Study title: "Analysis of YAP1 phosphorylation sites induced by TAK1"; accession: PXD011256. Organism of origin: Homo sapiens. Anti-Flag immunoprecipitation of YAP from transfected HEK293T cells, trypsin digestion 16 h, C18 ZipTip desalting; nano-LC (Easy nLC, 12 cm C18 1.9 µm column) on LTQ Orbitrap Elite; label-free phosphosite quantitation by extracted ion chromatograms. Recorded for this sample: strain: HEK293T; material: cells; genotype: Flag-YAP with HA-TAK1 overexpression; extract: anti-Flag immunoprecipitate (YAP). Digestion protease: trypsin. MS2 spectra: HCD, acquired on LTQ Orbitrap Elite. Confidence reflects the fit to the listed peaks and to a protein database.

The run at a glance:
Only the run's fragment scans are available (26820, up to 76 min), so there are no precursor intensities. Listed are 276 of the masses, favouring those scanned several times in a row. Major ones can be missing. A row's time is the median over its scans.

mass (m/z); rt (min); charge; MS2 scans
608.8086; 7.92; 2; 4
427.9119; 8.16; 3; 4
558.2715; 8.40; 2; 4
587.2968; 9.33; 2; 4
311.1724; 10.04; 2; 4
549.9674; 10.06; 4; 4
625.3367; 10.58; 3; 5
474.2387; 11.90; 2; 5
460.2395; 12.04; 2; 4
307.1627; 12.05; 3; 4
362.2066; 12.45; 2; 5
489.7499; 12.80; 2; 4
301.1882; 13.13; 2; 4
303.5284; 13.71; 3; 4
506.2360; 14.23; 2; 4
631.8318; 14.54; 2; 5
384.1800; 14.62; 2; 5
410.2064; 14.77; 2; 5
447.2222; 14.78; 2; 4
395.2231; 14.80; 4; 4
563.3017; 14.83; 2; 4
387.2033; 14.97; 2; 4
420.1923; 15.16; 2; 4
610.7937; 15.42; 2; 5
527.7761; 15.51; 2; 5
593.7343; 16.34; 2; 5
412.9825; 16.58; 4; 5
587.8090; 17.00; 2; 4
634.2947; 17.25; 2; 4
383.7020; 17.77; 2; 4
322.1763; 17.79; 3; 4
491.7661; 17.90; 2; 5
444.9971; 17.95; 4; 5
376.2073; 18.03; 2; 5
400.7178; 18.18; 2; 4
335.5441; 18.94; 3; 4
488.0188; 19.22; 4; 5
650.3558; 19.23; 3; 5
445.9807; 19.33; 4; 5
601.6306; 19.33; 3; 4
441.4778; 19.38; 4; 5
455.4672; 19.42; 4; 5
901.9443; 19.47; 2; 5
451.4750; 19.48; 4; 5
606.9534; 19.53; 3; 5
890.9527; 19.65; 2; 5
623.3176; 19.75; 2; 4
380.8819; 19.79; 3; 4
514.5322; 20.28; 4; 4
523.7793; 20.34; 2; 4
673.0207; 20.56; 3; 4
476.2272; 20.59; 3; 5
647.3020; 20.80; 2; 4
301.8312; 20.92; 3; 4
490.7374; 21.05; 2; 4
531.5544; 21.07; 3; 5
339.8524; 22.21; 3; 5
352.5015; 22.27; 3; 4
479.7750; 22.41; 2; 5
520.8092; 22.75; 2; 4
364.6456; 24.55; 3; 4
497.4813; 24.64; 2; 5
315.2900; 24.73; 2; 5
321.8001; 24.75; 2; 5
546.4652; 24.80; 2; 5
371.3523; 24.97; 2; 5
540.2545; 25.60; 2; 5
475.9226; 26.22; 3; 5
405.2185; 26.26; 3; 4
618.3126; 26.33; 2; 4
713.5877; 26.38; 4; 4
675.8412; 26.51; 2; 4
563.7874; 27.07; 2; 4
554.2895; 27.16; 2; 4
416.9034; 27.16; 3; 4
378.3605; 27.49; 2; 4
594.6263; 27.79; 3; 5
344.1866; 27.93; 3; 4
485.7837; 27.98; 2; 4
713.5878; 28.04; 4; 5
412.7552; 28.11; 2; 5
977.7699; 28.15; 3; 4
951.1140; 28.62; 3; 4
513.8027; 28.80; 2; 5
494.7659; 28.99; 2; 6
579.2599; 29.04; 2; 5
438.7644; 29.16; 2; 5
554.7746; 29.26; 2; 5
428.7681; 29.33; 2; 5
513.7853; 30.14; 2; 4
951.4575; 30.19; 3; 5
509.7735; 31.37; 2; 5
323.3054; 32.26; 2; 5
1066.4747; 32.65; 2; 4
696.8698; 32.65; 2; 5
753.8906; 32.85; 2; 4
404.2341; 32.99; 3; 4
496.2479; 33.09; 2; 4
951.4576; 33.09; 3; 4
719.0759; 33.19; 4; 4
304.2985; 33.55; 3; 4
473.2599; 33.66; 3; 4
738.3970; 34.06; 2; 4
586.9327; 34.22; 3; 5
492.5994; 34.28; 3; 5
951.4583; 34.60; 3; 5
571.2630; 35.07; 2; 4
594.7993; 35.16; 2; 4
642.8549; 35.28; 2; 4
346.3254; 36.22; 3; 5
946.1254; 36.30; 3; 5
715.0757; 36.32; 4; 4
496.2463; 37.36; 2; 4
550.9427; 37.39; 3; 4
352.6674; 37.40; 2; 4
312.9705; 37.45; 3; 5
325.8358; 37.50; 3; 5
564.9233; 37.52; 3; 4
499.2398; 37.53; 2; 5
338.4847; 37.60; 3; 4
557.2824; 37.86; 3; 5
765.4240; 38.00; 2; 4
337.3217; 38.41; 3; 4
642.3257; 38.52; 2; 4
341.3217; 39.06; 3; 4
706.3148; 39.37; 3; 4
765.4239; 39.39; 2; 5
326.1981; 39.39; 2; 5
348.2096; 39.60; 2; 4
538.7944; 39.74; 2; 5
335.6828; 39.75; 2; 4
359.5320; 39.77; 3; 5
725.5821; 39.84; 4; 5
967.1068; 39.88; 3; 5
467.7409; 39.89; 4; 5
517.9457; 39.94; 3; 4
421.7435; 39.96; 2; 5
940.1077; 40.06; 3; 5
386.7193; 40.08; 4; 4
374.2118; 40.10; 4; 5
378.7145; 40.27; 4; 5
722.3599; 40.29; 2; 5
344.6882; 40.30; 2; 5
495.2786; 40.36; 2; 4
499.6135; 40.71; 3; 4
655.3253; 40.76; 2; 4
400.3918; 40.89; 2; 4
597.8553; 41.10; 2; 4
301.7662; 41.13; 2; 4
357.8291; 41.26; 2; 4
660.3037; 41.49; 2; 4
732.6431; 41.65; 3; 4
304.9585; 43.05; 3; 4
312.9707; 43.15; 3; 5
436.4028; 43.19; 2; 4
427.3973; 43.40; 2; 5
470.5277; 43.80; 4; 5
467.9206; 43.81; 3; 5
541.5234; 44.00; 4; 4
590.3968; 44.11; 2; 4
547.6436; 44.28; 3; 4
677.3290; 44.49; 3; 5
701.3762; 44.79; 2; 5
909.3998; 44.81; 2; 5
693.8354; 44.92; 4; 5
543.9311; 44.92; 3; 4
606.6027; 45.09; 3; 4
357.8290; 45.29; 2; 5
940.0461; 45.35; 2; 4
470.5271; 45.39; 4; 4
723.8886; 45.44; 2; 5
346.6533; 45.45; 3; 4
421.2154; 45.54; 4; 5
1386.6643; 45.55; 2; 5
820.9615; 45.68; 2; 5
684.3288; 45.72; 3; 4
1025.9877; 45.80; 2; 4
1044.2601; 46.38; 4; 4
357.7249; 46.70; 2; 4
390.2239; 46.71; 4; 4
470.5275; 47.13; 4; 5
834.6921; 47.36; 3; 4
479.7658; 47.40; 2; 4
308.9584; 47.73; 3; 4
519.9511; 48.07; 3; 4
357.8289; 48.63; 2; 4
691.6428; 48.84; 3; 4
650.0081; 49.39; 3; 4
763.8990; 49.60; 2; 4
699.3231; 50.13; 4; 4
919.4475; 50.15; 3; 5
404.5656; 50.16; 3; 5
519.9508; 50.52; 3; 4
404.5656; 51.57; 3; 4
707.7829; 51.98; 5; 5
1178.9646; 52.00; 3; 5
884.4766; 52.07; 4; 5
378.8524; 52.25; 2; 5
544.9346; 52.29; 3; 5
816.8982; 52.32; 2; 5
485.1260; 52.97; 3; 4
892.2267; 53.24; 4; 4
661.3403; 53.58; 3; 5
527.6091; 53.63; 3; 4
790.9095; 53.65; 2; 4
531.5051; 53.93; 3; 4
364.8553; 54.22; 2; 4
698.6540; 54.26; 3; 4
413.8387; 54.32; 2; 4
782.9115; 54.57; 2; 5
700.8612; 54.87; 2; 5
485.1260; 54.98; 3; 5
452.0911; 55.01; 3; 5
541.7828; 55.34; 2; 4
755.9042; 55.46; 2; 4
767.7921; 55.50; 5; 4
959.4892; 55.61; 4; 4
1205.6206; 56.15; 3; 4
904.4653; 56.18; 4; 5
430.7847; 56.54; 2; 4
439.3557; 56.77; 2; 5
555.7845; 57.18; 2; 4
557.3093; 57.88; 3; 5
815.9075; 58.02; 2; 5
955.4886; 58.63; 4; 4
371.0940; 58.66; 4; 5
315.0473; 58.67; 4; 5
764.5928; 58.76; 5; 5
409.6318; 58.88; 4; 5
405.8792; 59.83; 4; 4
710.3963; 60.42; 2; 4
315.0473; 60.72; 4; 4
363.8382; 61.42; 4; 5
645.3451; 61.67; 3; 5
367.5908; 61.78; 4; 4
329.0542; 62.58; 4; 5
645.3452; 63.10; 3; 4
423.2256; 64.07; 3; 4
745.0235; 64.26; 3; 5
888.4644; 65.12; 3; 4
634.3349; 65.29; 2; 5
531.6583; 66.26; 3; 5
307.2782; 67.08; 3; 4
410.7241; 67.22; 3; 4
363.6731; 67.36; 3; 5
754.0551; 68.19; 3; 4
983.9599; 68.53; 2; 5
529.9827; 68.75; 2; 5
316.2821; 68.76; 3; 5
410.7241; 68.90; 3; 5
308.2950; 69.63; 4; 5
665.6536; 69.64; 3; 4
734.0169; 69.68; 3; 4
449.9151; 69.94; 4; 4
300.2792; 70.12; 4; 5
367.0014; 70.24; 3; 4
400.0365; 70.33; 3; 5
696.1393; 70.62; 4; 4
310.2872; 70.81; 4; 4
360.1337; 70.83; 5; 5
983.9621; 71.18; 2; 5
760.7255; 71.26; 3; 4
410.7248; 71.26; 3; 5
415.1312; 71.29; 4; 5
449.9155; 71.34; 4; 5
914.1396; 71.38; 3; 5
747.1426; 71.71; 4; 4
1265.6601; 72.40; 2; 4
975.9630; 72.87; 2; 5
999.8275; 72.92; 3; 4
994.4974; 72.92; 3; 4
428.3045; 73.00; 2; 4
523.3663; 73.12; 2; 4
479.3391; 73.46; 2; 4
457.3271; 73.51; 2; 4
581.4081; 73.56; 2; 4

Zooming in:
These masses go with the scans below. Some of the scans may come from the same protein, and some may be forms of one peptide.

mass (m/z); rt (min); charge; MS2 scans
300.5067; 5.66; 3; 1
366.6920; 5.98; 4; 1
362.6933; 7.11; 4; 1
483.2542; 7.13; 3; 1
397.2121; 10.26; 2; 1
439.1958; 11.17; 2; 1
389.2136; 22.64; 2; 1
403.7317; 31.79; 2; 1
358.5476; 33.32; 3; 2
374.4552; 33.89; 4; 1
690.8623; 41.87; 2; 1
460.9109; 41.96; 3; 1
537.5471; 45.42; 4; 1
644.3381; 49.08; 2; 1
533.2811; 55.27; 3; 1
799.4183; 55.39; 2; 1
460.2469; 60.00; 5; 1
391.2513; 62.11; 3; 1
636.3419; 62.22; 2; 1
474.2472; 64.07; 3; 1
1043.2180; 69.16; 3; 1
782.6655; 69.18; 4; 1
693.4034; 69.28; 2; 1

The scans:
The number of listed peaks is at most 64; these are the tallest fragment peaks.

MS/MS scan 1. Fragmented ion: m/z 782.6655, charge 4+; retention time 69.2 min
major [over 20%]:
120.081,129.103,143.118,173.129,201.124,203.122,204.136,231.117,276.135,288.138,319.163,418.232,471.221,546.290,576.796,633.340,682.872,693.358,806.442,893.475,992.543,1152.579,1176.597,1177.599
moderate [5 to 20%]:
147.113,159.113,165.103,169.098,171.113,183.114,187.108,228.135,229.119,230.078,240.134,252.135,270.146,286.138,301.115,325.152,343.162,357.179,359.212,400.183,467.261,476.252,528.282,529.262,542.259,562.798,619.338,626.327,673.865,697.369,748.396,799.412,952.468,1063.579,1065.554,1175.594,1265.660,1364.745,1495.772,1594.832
Proposed sequence: ISSVQFHPGAQIVMVAGLDNAVSLFQVDGK
Probability: 99%
Protein: U3 small nucleolar RNA-associated protein 18 homolog (UTP18, Q9Y5J1)
Matched peaks: 120.081 = imm(F), 129.103 = y1-18, 143.118 = internal-VA-28, 147.113 = y1, 171.113 = internal-VA, 173.129 = a2, 183.114 = b2-18, 187.108 = y2-17, 201.124 = b2, 203.122 = internal-VM-28, 204.136 = y2, 228.135 = internal-VQ, 229.119 = internal-LD, 230.078 = internal-DN, 231.117 = internal-VM, 270.146 = b3-18, 276.135 = internal-QF, 286.138 = internal-GLD, 301.115 = internal-DNA, 319.163 = y3, 343.162 = internal-LDN, 357.179 = internal-AGLD, 400.183 = internal-GLDN, 418.232 = y4, 467.261 = internal-PGAQI, 476.252 = internal-SLFQ, 528.282 = y5-18, 529.262 = y5-17, 546.290 = y5, 576.796 = b11^2+, 633.340 = b12^2+, 673.865 = b13-18^2+, 682.872 = b13^2+, 693.358 = y6, 748.396 = b14^2+, 799.412 = b7, 806.442 = y7, 893.475 = y8, 992.543 = y9, 1063.579 = y10, 1152.579 = b11, 1265.660 = b12, 1364.745 = b13, 1495.772 = b14, 1594.832 = b15

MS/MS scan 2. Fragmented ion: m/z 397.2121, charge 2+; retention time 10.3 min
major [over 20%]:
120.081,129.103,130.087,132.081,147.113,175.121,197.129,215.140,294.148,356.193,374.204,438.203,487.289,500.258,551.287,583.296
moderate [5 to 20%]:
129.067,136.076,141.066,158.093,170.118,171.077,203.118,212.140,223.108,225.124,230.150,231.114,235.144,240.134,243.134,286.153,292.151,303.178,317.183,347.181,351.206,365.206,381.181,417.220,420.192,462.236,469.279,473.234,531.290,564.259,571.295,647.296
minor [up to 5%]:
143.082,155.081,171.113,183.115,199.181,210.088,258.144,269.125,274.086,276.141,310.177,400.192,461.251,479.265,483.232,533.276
Proposed sequence: ELIGSM(ox)K
Probability: 99%
Protein: U3 small nucleolar RNA-associated protein 18 homolog (UTP18, Q9Y5J1)
Matched peaks: 129.103 = y1-18, 130.087 = y1-17, 147.113 = y1, 215.140 = a2, 225.124 = b2-18, 230.150 = y2-64, 240.134 = internal-IGS-18, 243.134 = b2, 258.144 = internal-IGS, 276.141 = y2-18, 294.148 = y2, 317.183 = y3-64, 374.204 = y4-64, 381.181 = y3, 420.192 = y4-18, 438.203 = y4, 487.289 = y5-64, 533.276 = y5-18, 551.287 = y5

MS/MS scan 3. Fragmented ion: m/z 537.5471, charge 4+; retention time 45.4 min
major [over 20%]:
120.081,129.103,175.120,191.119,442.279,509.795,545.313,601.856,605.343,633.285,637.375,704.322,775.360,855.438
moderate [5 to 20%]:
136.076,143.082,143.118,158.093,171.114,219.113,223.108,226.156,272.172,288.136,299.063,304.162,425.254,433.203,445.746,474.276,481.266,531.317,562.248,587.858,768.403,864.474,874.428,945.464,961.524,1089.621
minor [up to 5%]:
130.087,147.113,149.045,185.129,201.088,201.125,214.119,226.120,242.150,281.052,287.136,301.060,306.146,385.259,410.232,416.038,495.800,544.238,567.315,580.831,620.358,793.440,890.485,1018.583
Proposed sequence: KPPARPSAAAAAIAVAAAEEER
Probability: 99%
Protein: U3 small nucleolar RNA-associated protein 18 homolog (UTP18, Q9Y5J1)
Matched peaks: 143.082 = internal-AA, 143.118 = internal-AV-28, 158.093 = y1-17, 171.114 = internal-AV, 175.120 = y1, 185.129 = internal-AI, 201.088 = internal-AE, 214.119 = internal-AAA, 226.156 = b2, 242.150 = internal-AVA, 287.136 = y2-17, 304.162 = y2, 425.254 = b14^3+, 433.203 = y3, 474.276 = b10^2+, 509.795 = b11^2+, 544.238 = y4-18, 545.313 = b12^2+, 562.248 = y4, 601.856 = b13^2+, 633.285 = y5, 637.375 = b14^2+, 704.322 = y6, 775.360 = y7, 874.428 = y8, 945.464 = y9, 1018.583 = b11, 1089.621 = b12

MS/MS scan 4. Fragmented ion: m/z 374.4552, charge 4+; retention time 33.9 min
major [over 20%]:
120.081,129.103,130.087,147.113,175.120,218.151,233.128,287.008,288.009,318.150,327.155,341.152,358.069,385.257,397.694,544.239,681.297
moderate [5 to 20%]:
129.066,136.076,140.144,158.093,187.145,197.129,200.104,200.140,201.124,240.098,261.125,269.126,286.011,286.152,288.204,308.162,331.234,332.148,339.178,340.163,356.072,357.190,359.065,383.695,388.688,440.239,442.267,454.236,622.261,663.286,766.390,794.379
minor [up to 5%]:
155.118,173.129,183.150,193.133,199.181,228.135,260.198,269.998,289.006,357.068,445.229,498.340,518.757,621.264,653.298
Proposed sequence: EREEHLLEQLAK
Probability: 99%
Protein: Tripartite motif-containing protein 26 (TRIM26, Q12899)
Matched peaks: 129.103 = y1-18, 130.087 = y1-17, 147.113 = y1, 200.140 = y2-18, 201.124 = y2-17, 218.151 = y2, 269.126 = b2-17, 286.152 = b2, 331.234 = y3, 332.148 = b5-18^2+, 341.152 = b5^2+, 388.688 = b6-18^2+, 397.694 = b6^2+, 442.267 = y4-17, 445.229 = b7-18^2+, 454.236 = b7^2+, 518.757 = b8^2+, 544.239 = b4, 653.298 = a5, 663.286 = b5-18, 681.297 = b5, 766.390 = a6, 794.379 = b6

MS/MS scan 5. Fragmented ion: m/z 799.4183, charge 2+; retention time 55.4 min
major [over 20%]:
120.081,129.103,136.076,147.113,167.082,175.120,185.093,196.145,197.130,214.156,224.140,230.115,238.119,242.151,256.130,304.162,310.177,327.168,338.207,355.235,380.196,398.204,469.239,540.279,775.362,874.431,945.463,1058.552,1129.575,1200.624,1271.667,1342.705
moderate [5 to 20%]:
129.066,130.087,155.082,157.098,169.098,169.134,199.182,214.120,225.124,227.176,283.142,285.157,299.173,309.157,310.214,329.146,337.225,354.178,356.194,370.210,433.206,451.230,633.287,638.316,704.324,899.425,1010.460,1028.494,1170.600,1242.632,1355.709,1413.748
Relative to scan 3, the neutral mass is about 549.34 Da lighter. The peaks in common include scan 3's y1, y2, y3, y5, y6, y7, y8 and y9. Moved by the same mass: that scan's b11 to 469.239 (b6 here), b12 to 540.279 (b7 here).
Proposed sequence: PSAAAAAIAVAAAEEER
Probability: 99%
Protein: U3 small nucleolar RNA-associated protein 18 homolog (UTP18, Q9Y5J1)
Matched peaks: 157.098 = a2, 167.082 = b2-18, 175.120 = y1, 185.093 = b2, 214.120 = internal-AAA, 230.115 = internal-SAA, 238.119 = b3-18, 242.151 = internal-AVA, 256.130 = b3, 285.157 = internal-AAAA, 299.173 = a4, 304.162 = y2, 309.157 = b4-18, 327.168 = b4, 355.235 = internal-AIAV, 370.210 = a5, 380.196 = b5-18, 398.204 = b5, 433.206 = y3, 451.230 = b6-18, 469.239 = b6, 540.279 = b7, 633.287 = y5, 704.324 = y6, 775.362 = y7, 874.431 = y8, 945.463 = y9, 1058.552 = y10, 1200.624 = y12, 1271.667 = y13, 1342.705 = y14, 1413.748 = y15

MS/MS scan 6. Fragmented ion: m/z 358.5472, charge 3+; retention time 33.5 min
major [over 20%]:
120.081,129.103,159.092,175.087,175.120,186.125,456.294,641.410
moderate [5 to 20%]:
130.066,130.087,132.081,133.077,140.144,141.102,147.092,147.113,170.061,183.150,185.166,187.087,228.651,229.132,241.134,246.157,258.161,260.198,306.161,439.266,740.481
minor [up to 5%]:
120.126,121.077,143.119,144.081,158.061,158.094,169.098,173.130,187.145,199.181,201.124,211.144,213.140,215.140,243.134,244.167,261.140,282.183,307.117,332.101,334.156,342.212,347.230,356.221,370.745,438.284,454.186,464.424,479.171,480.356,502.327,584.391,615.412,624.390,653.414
Proposed sequence: FWVGKPIAR
Probability: 99%
Protein: Tripartite motif-containing protein 26 (TRIM26, Q12899)
Matched peaks: 120.081 = imm(F), 158.094 = y1-17, 159.092 = imm(W), 175.120 = y1, 183.150 = internal-PI-28, 186.125 = internal-GK, 211.144 = internal-PI, 228.651 = y4^2+, 229.132 = y2-17, 246.157 = y2, 282.183 = internal-PIA, 306.161 = a2, 334.156 = b2, 342.212 = y3-17, 370.745 = y7^2+, 438.284 = y4-18, 439.266 = y4-17, 456.294 = y4, 584.391 = y5, 624.390 = y6-17, 641.410 = y6, 740.481 = y7

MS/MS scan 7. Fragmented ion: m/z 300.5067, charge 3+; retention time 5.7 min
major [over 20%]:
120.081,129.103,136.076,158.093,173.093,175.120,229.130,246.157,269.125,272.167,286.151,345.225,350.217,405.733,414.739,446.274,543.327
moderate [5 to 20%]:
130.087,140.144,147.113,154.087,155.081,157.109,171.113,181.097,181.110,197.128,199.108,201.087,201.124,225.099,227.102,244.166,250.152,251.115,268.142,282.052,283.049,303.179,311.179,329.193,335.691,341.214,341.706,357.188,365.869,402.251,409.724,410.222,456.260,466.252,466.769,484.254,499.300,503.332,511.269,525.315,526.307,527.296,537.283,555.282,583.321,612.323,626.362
Proposed sequence: AERPTVAR
Probability: 99%
Protein: U3 small nucleolar RNA-associated protein 18 homolog (UTP18, Q9Y5J1)
Matched peaks: 157.109 = y1-18, 158.093 = y1-17, 171.113 = internal-VA, 173.093 = a2, 175.120 = y1, 181.097 = internal-PT-18, 199.108 = internal-PT, 201.087 = b2, 201.124 = internal-TV, 229.130 = y2-17, 246.157 = y2, 268.142 = internal-ER-18, 272.167 = y5^2+, 286.151 = internal-ER, 329.193 = a3, 341.214 = y6-18^2+, 341.706 = y6-17^2+, 345.225 = y3, 350.217 = y6^2+, 357.188 = b3, 405.733 = y7-18^2+, 414.739 = y7^2+, 446.274 = y4, 484.254 = internal-ERPT, 525.315 = y5-18, 537.283 = b5-18, 543.327 = y5

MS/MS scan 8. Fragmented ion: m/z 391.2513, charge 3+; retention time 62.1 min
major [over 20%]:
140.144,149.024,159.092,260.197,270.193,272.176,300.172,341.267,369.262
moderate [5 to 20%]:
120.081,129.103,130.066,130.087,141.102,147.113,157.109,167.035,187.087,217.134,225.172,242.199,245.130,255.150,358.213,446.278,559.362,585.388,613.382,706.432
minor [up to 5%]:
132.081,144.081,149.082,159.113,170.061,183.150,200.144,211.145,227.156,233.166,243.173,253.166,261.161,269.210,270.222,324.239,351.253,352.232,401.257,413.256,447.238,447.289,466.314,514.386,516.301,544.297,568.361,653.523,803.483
Proposed sequence: RLVPFLWLK
Probability: 99%
Protein: Tripartite motif-containing protein 26 (TRIM26, Q12899)
Matched peaks: 120.081 = imm(F), 129.103 = y1-18, 130.087 = y1-17, 147.113 = y1, 159.092 = imm(W), 217.134 = internal-PF-28, 233.166 = internal-FL-28, 242.199 = a2, 243.173 = y2-17, 245.130 = internal-PF, 253.166 = b2-17, 260.197 = y2, 261.161 = internal-FL, 270.193 = b2, 272.176 = internal-LW-28, 300.172 = internal-LW, 341.267 = a3, 351.253 = b3-18, 352.232 = b3-17, 358.213 = internal-PFL, 369.262 = b3, 413.256 = internal-LWL, 446.278 = y3, 447.238 = internal-FLW, 466.314 = b4, 544.297 = internal-PFLW, 559.362 = y4, 585.388 = a5, 613.382 = b5, 706.432 = y5, 803.483 = y6

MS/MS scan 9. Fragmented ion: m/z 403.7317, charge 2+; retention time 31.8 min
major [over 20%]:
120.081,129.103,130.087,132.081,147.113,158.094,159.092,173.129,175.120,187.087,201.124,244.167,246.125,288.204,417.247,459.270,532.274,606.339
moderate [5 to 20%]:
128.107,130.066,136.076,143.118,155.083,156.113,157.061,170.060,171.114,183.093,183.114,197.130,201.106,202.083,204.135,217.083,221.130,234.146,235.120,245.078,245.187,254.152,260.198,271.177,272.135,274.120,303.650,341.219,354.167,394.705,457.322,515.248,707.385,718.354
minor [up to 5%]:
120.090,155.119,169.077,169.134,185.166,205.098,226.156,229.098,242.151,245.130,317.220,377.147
Proposed sequence: VTFGLNR
Probability: 75%
Protein: Ribosomal RNA processing protein 1 homolog B (RRP1B, Q14684), if the peptide is right
Matched peaks: 120.081 = imm(F), 158.094 = y1-17, 173.129 = a2, 175.120 = y1, 183.114 = b2-18, 201.124 = b2, 272.135 = y2-17, 459.270 = y4, 606.339 = y5, 707.385 = y6

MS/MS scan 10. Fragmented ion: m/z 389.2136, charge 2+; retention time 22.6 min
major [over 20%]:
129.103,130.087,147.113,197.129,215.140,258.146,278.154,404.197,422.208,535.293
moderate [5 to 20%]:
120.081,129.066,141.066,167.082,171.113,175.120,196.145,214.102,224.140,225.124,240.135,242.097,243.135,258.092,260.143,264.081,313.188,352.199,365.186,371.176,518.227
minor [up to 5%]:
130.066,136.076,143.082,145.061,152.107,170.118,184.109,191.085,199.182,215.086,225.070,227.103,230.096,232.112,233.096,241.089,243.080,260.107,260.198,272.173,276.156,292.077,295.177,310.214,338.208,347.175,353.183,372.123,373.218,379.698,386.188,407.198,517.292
Compared with scan 2, the neutral mass is about 16.00 Da lighter. Recurring here: scan 2's b2 and y1. Moved by the same mass: scan 2's y2 to 278.154, y3 to 365.186, y4 to 422.208, y5 to 535.293.
Proposed sequence: ELIGSMK
Probability: 99%
Protein: U3 small nucleolar RNA-associated protein 18 homolog (UTP18, Q9Y5J1)
Matched peaks: 129.103 = y1-18, 130.087 = y1-17, 145.061 = internal-GS, 147.113 = y1, 171.113 = internal-IG, 215.140 = a2, 225.124 = b2-18, 240.135 = internal-IGS-18, 243.135 = b2, 258.146 = internal-IGS, 260.143 = y2-18, 278.154 = y2, 338.208 = b3-18, 347.175 = y3-18, 365.186 = y3, 404.197 = y4-18, 422.208 = y4, 535.293 = y5

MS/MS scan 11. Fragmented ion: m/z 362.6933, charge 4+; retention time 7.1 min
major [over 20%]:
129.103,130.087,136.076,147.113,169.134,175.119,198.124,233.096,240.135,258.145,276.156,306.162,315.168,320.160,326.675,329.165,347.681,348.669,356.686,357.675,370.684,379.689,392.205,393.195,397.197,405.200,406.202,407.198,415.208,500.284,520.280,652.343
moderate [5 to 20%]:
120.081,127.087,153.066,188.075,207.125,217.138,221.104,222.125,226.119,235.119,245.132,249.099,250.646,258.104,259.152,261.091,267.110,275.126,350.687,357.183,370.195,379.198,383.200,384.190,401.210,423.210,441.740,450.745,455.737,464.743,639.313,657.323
Proposed sequence: EHRPHTAVLMEK
Probability: 99%
Protein: Tripartite motif-containing protein 26 (TRIM26, Q12899)
Matched peaks: 129.103 = y1-18, 130.087 = y1-17, 147.113 = y1, 207.125 = internal-PH-28, 217.138 = internal-LM-28, 233.096 = internal-ME-28, 235.119 = internal-PH, 245.132 = internal-LM, 249.099 = b2-18, 258.145 = y2-18, 261.091 = internal-ME, 267.110 = b2, 276.156 = y2, 320.160 = b5-18^2+, 329.165 = b5^2+, 370.684 = b6-18^2+, 379.689 = b6^2+, 405.200 = b3-18, 406.202 = b7-18^2+, 407.198 = y3, 415.208 = b7^2+, 423.210 = b3, 455.737 = b8-18^2+, 464.743 = b8^2+, 520.280 = y4, 639.313 = b5-18, 657.323 = b5

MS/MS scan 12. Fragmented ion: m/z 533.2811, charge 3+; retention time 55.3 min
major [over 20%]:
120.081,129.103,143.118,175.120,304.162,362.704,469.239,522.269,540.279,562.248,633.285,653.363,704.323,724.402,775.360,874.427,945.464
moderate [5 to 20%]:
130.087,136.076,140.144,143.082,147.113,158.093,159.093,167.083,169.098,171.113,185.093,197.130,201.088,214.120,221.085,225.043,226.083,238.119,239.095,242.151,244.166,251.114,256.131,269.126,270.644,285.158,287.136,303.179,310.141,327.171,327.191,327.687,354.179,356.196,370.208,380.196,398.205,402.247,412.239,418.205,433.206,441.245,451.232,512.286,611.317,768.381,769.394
Same neutral mass as scan 5, in a different charge state and at about the same time. Shared peaks include scan 5's y1, y2, y3, y5, y6, y7, y8 and y9.
Proposed sequence: PSAAAAAIAVAAAEEER
Probability: 99%
Protein: U3 small nucleolar RNA-associated protein 18 homolog (UTP18, Q9Y5J1)
Matched peaks: 143.082 = internal-AA, 143.118 = internal-AV-28, 158.093 = y1-17, 167.083 = b2-18, 171.113 = internal-AV, 175.120 = y1, 185.093 = b2, 201.088 = internal-AE, 214.120 = internal-AAA, 238.119 = b3-18, 242.151 = internal-AVA, 256.131 = b3, 285.158 = internal-AAAA, 287.136 = y2-17, 304.162 = y2, 327.171 = b4, 370.208 = a5, 380.196 = b5-18, 398.205 = b5, 433.206 = y3, 441.245 = a6, 451.232 = b6-18, 469.239 = b6, 512.286 = a7, 522.269 = b7-18, 540.279 = b7, 562.248 = y4, 633.285 = y5, 653.363 = b8, 704.323 = y6, 724.402 = b9, 775.360 = y7, 874.427 = y8, 945.464 = y9

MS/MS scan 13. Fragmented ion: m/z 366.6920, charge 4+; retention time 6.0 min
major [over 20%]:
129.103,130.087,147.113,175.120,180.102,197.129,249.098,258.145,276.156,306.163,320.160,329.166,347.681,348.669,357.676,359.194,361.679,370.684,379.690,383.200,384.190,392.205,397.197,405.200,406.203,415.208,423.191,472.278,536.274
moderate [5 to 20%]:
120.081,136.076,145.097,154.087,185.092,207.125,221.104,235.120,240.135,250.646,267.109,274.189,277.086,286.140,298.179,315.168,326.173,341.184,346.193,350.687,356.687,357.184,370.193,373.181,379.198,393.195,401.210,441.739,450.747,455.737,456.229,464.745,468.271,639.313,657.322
Relative to scan 11, this peptide measures about 15.99 Da heavier. Shared peaks include that scan's b2, b5, b5^2+, b6^2+, b7^2+, b8^2+, y1 and y2. Moved by the same mass: that scan's y3 to 423.191, y4 to 536.274.
Proposed sequence: EHRPHTAVLM(ox)EK
Probability: 99%
Protein: Tripartite motif-containing protein 26 (TRIM26, Q12899)
Matched peaks: 129.103 = y1-18, 130.087 = y1-17, 147.113 = y1, 207.125 = internal-PH-28, 235.120 = internal-PH, 249.098 = b2-18, 258.145 = y2-18, 267.109 = b2, 276.156 = y2, 277.086 = internal-M(ox)E, 320.160 = b5-18^2+, 329.166 = b5^2+, 359.194 = y3-64, 370.684 = b6-18^2+, 379.690 = b6^2+, 405.200 = b3-18, 406.203 = b7-18^2+, 415.208 = b7^2+, 423.191 = y3, 455.737 = b8-18^2+, 456.229 = b8-17^2+, 464.745 = b8^2+, 472.278 = y4-64, 536.274 = y4, 639.313 = b5-18, 657.322 = b5

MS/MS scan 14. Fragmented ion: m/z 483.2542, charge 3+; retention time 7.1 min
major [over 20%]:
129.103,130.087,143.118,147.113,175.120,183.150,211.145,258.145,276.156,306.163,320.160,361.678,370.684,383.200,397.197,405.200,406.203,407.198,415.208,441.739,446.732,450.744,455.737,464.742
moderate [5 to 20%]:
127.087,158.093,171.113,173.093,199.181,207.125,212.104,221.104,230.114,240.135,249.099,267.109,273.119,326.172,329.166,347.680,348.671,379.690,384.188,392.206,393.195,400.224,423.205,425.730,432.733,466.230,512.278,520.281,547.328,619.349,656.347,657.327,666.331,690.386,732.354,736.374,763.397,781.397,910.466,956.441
The same neutral mass as scan 11, in a different charge state and at about the same time. Recurring here: that scan's b5^2+, b6^2+, b7^2+, b8^2+, y1, y2, y3 and y4.
Proposed sequence: EHRPHTAVLMEK
Probability: 99%
Protein: Tripartite motif-containing protein 26 (TRIM26, Q12899)
Matched peaks: 129.103 = y1-18, 130.087 = y1-17, 143.118 = internal-AV-28, 147.113 = y1, 171.113 = internal-AV, 173.093 = internal-TA, 249.099 = b2-18, 258.145 = y2-18, 267.109 = b2, 276.156 = y2, 320.160 = b5-18^2+, 329.166 = b5^2+, 370.684 = b6-18^2+, 379.690 = b6^2+, 405.200 = b3-18, 406.203 = b7-18^2+, 407.198 = y3, 415.208 = b7^2+, 455.737 = b8-18^2+, 464.742 = b8^2+, 512.278 = b9-18^2+, 520.281 = y4, 619.349 = y5, 657.327 = b5, 690.386 = y6, 910.466 = b8-18

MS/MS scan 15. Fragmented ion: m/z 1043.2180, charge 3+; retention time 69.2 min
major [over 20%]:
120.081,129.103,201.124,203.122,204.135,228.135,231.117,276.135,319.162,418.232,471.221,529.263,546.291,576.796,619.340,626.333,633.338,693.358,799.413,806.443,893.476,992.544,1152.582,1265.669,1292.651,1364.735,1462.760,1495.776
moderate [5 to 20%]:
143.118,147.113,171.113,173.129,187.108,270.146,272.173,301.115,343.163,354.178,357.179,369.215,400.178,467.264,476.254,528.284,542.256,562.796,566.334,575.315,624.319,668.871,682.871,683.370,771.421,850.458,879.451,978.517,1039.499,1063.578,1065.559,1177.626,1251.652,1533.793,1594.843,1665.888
The same neutral mass as scan 1, in a different charge state and at about the same time. The peaks in common include scan 1's y3, y4, y5, y6, y7, y8, y9 and y10.
Proposed sequence: ISSVQFHPGAQIVMVAGLDNAVSLFQVDGK
Probability: 99%
Protein: U3 small nucleolar RNA-associated protein 18 homolog (UTP18, Q9Y5J1)
Matched peaks: 120.081 = imm(F), 129.103 = y1-18, 143.118 = internal-VA-28, 147.113 = y1, 171.113 = internal-VA, 173.129 = a2, 187.108 = y2-17, 201.124 = b2, 203.122 = internal-VM-28, 204.135 = y2, 228.135 = internal-VQ, 231.117 = internal-VM, 270.146 = b3-18, 276.135 = internal-QF, 301.115 = internal-DNA, 319.162 = y3, 343.163 = internal-LDN, 354.178 = internal-PGAQ, 357.179 = internal-AGLD, 369.215 = b4-18, 418.232 = y4, 467.264 = internal-PGAQI, 476.254 = internal-SLFQ, 528.284 = y5-18, 529.263 = y5-17, 546.291 = y5, 566.334 = internal-PGAQIV, 576.796 = b11^2+, 633.338 = b12^2+, 682.871 = b13^2+, 683.370 = b13^2+ 13C, 693.358 = y6, 771.421 = a7, 799.413 = b7, 806.443 = y7, 893.476 = y8, 992.544 = y9, 1063.578 = y10, 1152.582 = b11, 1177.626 = y11, 1265.669 = b12, 1292.651 = y12, 1364.735 = b13, 1462.760 = y14, 1495.776 = b14, 1533.793 = y15, 1594.843 = b15, 1665.888 = b16

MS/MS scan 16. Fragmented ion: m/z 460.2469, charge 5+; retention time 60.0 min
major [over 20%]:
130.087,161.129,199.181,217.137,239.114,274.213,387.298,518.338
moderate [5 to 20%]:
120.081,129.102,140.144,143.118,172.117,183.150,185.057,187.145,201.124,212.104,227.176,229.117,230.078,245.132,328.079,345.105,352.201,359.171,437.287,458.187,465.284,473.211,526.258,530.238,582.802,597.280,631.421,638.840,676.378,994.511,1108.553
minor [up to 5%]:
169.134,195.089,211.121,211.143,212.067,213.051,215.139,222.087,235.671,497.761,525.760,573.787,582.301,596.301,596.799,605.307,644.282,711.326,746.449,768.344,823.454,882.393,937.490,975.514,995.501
Proposed sequence: none found

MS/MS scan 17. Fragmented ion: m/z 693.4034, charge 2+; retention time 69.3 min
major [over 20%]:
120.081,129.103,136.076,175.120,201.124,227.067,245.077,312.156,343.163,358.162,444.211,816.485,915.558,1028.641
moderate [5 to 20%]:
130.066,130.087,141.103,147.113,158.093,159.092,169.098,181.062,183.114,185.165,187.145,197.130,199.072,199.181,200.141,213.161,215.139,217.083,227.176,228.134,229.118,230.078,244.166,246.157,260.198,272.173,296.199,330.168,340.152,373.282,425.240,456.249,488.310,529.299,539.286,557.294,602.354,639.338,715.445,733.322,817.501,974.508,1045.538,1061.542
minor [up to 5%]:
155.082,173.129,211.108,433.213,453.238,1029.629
Proposed sequence: EDILVTLNDLIK
Probability: 99%
Protein: Cytoskeleton-associated protein 2 (CKAP2, Q8WWK9)
Matched peaks: 129.103 = y1-18, 130.087 = y1-17, 147.113 = y1, 217.083 = a2, 227.067 = b2-18, 245.077 = b2, 260.198 = y2, 330.168 = a3, 340.152 = b3-18, 343.163 = internal-LND, 358.162 = b3, 373.282 = y3, 444.211 = internal-TLND, 453.238 = b4-18, 456.249 = internal-LNDL, 488.310 = y4, 602.354 = y5, 715.445 = y6, 816.485 = y7, 915.558 = y8, 1028.641 = y9

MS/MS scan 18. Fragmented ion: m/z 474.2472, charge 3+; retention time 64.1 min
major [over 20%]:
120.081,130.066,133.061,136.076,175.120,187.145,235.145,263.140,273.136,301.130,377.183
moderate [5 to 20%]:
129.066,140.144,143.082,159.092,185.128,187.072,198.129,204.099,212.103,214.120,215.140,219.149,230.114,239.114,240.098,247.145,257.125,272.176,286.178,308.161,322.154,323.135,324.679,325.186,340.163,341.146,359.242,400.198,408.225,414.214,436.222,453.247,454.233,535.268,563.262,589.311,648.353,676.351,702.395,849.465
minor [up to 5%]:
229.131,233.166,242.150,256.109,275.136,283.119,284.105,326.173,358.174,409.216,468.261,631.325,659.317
Proposed sequence: YVNWIQQTIAAN
Probability: 99%
Protein: Trypsin (P00761, Sus scrofa), a common contaminant
Matched peaks: 133.061 = y1, 136.076 = imm(Y), 143.082 = internal-AA, 159.092 = imm(W), 185.128 = internal-IA, 187.072 = y2-17, 187.145 = internal-TI-28, 204.099 = y2, 212.103 = internal-QT-18, 214.120 = internal-VN, 215.140 = internal-TI, 230.114 = internal-QT, 235.145 = a2, 242.150 = internal-IQ, 257.125 = y3-18, 263.140 = b2, 273.136 = internal-NW-28, 275.136 = y3, 286.178 = internal-TIA, 301.130 = internal-NW, 340.163 = internal-QQT-18, 358.174 = internal-QQT, 377.183 = b3, 400.198 = internal-VNW, 414.214 = internal-NWI, 535.268 = a4, 563.262 = b4, 648.353 = a5, 659.317 = b5-17, 676.351 = b5

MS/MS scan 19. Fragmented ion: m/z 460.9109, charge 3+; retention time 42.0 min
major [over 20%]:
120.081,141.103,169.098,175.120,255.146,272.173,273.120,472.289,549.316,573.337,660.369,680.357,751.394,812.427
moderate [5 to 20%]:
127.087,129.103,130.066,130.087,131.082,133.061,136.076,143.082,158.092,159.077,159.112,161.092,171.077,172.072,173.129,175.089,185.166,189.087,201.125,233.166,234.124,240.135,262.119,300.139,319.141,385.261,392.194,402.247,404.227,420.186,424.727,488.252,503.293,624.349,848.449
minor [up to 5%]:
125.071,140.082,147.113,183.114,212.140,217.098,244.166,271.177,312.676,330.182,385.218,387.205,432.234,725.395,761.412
Proposed sequence: TGNFISTSTSLPR
Probability: 99%
Protein: U3 small nucleolar RNA-associated protein 18 homolog (UTP18, Q9Y5J1)
Matched peaks: 120.081 = imm(F), 131.082 = a2, 158.092 = y1-17, 159.077 = b2, 175.120 = y1, 255.146 = y2-17, 272.173 = y2, 273.120 = b3, 319.141 = internal-GNF, 385.261 = y3, 392.194 = a4, 420.186 = b4, 424.727 = y8^2+, 472.289 = y4, 573.337 = y5, 660.369 = y6, 761.412 = y7, 848.449 = y8
Further peaks fit a co-eluting peptide: APAMFNIR, 2+, precursor 460.25. Ions: 169.098 = b2, 240.135 = b3, 402.247 = y3, 549.316 = y4, 680.357 = y5, 751.394 = y6

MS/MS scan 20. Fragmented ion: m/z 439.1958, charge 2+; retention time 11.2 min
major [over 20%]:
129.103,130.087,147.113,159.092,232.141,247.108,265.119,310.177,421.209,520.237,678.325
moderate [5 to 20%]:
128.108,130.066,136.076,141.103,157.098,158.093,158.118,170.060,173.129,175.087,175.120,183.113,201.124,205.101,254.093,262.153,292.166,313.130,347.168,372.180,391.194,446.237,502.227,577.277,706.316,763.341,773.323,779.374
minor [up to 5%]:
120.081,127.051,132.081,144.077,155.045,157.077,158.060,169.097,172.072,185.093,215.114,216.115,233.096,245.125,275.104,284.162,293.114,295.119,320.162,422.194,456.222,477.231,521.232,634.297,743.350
Proposed sequence: NGWEESR
Probability: 99%
Protein: Ribosomal RNA processing protein 1 homolog B (RRP1B, Q14684)
Matched peaks: 144.077 = a2, 155.045 = b2-17, 158.093 = y1-17, 159.092 = imm(W), 172.072 = b2, 175.120 = y1, 245.125 = y2-17, 262.153 = y2, 391.194 = y3, 502.227 = y4-18, 520.237 = y4, 706.316 = y5, 763.341 = y6

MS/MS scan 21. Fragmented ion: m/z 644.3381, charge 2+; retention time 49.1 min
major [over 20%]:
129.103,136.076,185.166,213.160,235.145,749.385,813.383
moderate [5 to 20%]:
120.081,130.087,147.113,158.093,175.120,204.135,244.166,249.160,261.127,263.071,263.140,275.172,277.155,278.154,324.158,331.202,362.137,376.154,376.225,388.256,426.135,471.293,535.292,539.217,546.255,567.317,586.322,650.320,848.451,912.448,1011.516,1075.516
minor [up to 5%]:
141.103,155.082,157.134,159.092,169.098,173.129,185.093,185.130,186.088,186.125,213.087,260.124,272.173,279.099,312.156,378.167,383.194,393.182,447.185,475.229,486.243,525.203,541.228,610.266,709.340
Proposed sequence: VLYVYDM(ox)LAGK
Probability: 99%
Protein: U3 small nucleolar RNA-associated protein 18 homolog (UTP18, Q9Y5J1)
Matched peaks: 129.103 = y1-18, 130.087 = y1-17, 136.076 = imm(Y), 147.113 = y1, 157.134 = internal-LA-28, 185.130 = internal-LA, 185.166 = a2, 186.125 = y2-18, 204.135 = y2, 213.160 = b2, 235.145 = internal-YV-28, 249.160 = internal-LY-28, 261.127 = internal-M(ox)L, 263.071 = internal-DM(ox), 263.140 = internal-YV, 275.172 = y3, 277.155 = internal-LY, 279.099 = internal-YD, 376.154 = internal-DM(ox)L, 376.225 = b3, 378.167 = internal-VYD, 388.256 = y4, 426.135 = internal-YDM(ox), 471.293 = y5-64, 525.203 = internal-VYDM(ox), 535.292 = y5, 539.217 = internal-YDM(ox)L, 541.228 = internal-YVYD, 586.322 = y6-64, 650.320 = y6, 749.385 = y7-64, 813.383 = y7, 848.451 = y8-64, 912.448 = y8, 1011.516 = y9-64, 1075.516 = y9

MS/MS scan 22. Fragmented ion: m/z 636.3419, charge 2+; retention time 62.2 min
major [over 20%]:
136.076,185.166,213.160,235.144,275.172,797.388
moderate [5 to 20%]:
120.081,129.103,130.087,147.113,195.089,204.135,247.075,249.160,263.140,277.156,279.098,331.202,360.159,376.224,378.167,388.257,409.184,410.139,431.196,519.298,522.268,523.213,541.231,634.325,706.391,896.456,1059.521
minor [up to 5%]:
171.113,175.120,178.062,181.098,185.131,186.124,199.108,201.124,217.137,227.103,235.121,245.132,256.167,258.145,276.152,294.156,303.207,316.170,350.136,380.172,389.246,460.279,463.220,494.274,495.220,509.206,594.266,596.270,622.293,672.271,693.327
Against scan 21, this peptide measures about 15.99 Da lighter. The peaks in common include scan 21's b2, b3, y1, y2, y3 and y4. Shifted by that mass: scan 21's y5 to 519.298, y6 to 634.325, y7 to 797.388, y8 to 896.456, y9 to 1059.521.
Proposed sequence: VLYVYDMLAGK
Probability: 99%
Protein: U3 small nucleolar RNA-associated protein 18 homolog (UTP18, Q9Y5J1)
Matched peaks: 129.103 = y1-18, 130.087 = y1-17, 136.076 = imm(Y), 147.113 = y1, 185.166 = a2, 186.124 = y2-18, 204.135 = y2, 213.160 = b2, 217.137 = internal-ML-28, 235.144 = internal-YV-28, 245.132 = internal-ML, 247.075 = internal-DM, 249.160 = internal-LY-28, 258.145 = y3-17, 263.140 = internal-YV, 275.172 = y3, 277.156 = internal-LY, 279.098 = internal-YD, 316.170 = internal-MLA, 360.159 = internal-DML, 376.224 = b3, 378.167 = internal-VYD, 388.257 = y4, 410.139 = internal-YDM, 431.196 = internal-DMLA, 509.206 = internal-VYDM, 519.298 = y5, 541.231 = internal-YVYD, 634.325 = y6, 797.388 = y7, 896.456 = y8, 1059.521 = y9

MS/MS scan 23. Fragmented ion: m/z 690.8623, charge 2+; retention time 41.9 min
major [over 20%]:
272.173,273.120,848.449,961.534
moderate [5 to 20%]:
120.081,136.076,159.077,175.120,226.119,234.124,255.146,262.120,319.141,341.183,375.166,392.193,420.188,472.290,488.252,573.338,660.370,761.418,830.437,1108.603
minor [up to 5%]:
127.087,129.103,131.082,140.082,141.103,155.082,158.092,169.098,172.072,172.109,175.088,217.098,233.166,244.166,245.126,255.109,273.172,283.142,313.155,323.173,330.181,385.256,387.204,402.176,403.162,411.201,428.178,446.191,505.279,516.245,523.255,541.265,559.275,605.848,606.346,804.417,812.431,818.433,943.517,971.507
Same neutral mass as scan 19, at another charge and at about the same time. Shared peaks include scan 19's y1, y2, y3, y4, y5, y6, y7 and y8.
Proposed sequence: TGNFISTSTSLPR
Probability: 99%
Protein: U3 small nucleolar RNA-associated protein 18 homolog (UTP18, Q9Y5J1)
Matched peaks: 120.081 = imm(F), 131.082 = a2, 158.092 = y1-17, 159.077 = b2, 172.072 = internal-GN, 175.120 = y1, 234.124 = internal-NF-28, 245.126 = a3, 255.109 = b3-18, 255.146 = y2-17, 262.120 = internal-NF, 272.173 = y2, 273.120 = b3, 319.141 = internal-GNF, 385.256 = y3, 392.193 = a4, 402.176 = b4-18, 403.162 = b4-17, 420.188 = b4, 472.290 = y4, 516.245 = b5-17, 573.338 = y5, 660.370 = y6, 761.418 = y7, 830.437 = y8-18, 848.449 = y8, 943.517 = y9-18, 961.534 = y9, 1108.603 = y10

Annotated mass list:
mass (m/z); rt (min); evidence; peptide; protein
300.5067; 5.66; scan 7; AERPTVAR; UTP18
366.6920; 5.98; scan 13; EHRPHTAVLM(ox)EK; TRIM26
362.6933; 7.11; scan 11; EHRPHTAVLMEK; TRIM26
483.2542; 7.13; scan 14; EHRPHTAVLMEK; TRIM26
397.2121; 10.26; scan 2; ELIGSM(ox)K; UTP18
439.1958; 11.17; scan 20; NGWEESR; RRP1B
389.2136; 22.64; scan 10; ELIGSMK; UTP18
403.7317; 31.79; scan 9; VTFGLNR (uncertain); RRP1B, if the peptide is right
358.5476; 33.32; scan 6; FWVGKPIAR; TRIM26
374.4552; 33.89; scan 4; EREEHLLEQLAK; TRIM26
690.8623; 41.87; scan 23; TGNFISTSTSLPR; UTP18
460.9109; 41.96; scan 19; TGNFISTSTSLPR; UTP18
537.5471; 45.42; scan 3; KPPARPSAAAAAIAVAAAEEER; UTP18
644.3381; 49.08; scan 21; VLYVYDM(ox)LAGK; UTP18
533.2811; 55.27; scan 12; PSAAAAAIAVAAAEEER; UTP18
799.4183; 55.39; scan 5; PSAAAAAIAVAAAEEER; UTP18
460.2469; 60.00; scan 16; not assigned; -
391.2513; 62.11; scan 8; RLVPFLWLK; TRIM26
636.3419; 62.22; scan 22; VLYVYDMLAGK; UTP18
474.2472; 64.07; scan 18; YVNWIQQTIAAN; Trypsin (P00761) of Sus scrofa, a contaminant
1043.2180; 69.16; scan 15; ISSVQFHPGAQIVMVAGLDNAVSLFQVDGK; UTP18
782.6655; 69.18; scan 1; ISSVQFHPGAQIVMVAGLDNAVSLFQVDGK; UTP18
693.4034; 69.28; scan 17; EDILVTLNDLIK; CKAP2

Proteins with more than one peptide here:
- Scans 1, 2, 3, 5, 7, 10, 12, 15, 19, 21, 22 and 23: 7 peptides of U3 small nucleolar RNA-associated protein 18 homolog (UTP18, Q9Y5J1). These scans cover residues 49-70, 221-233, 246-283, 319-329 and 374-380 of its 556 residues.
- Scans 4, 6, 8, 11, 13 and 14: 4 peptides of Tripartite motif-containing protein 26 (TRIM26, Q12899). These scans cover residues 129-140, 201-212, 269-277 and 521-529 of its 539 residues.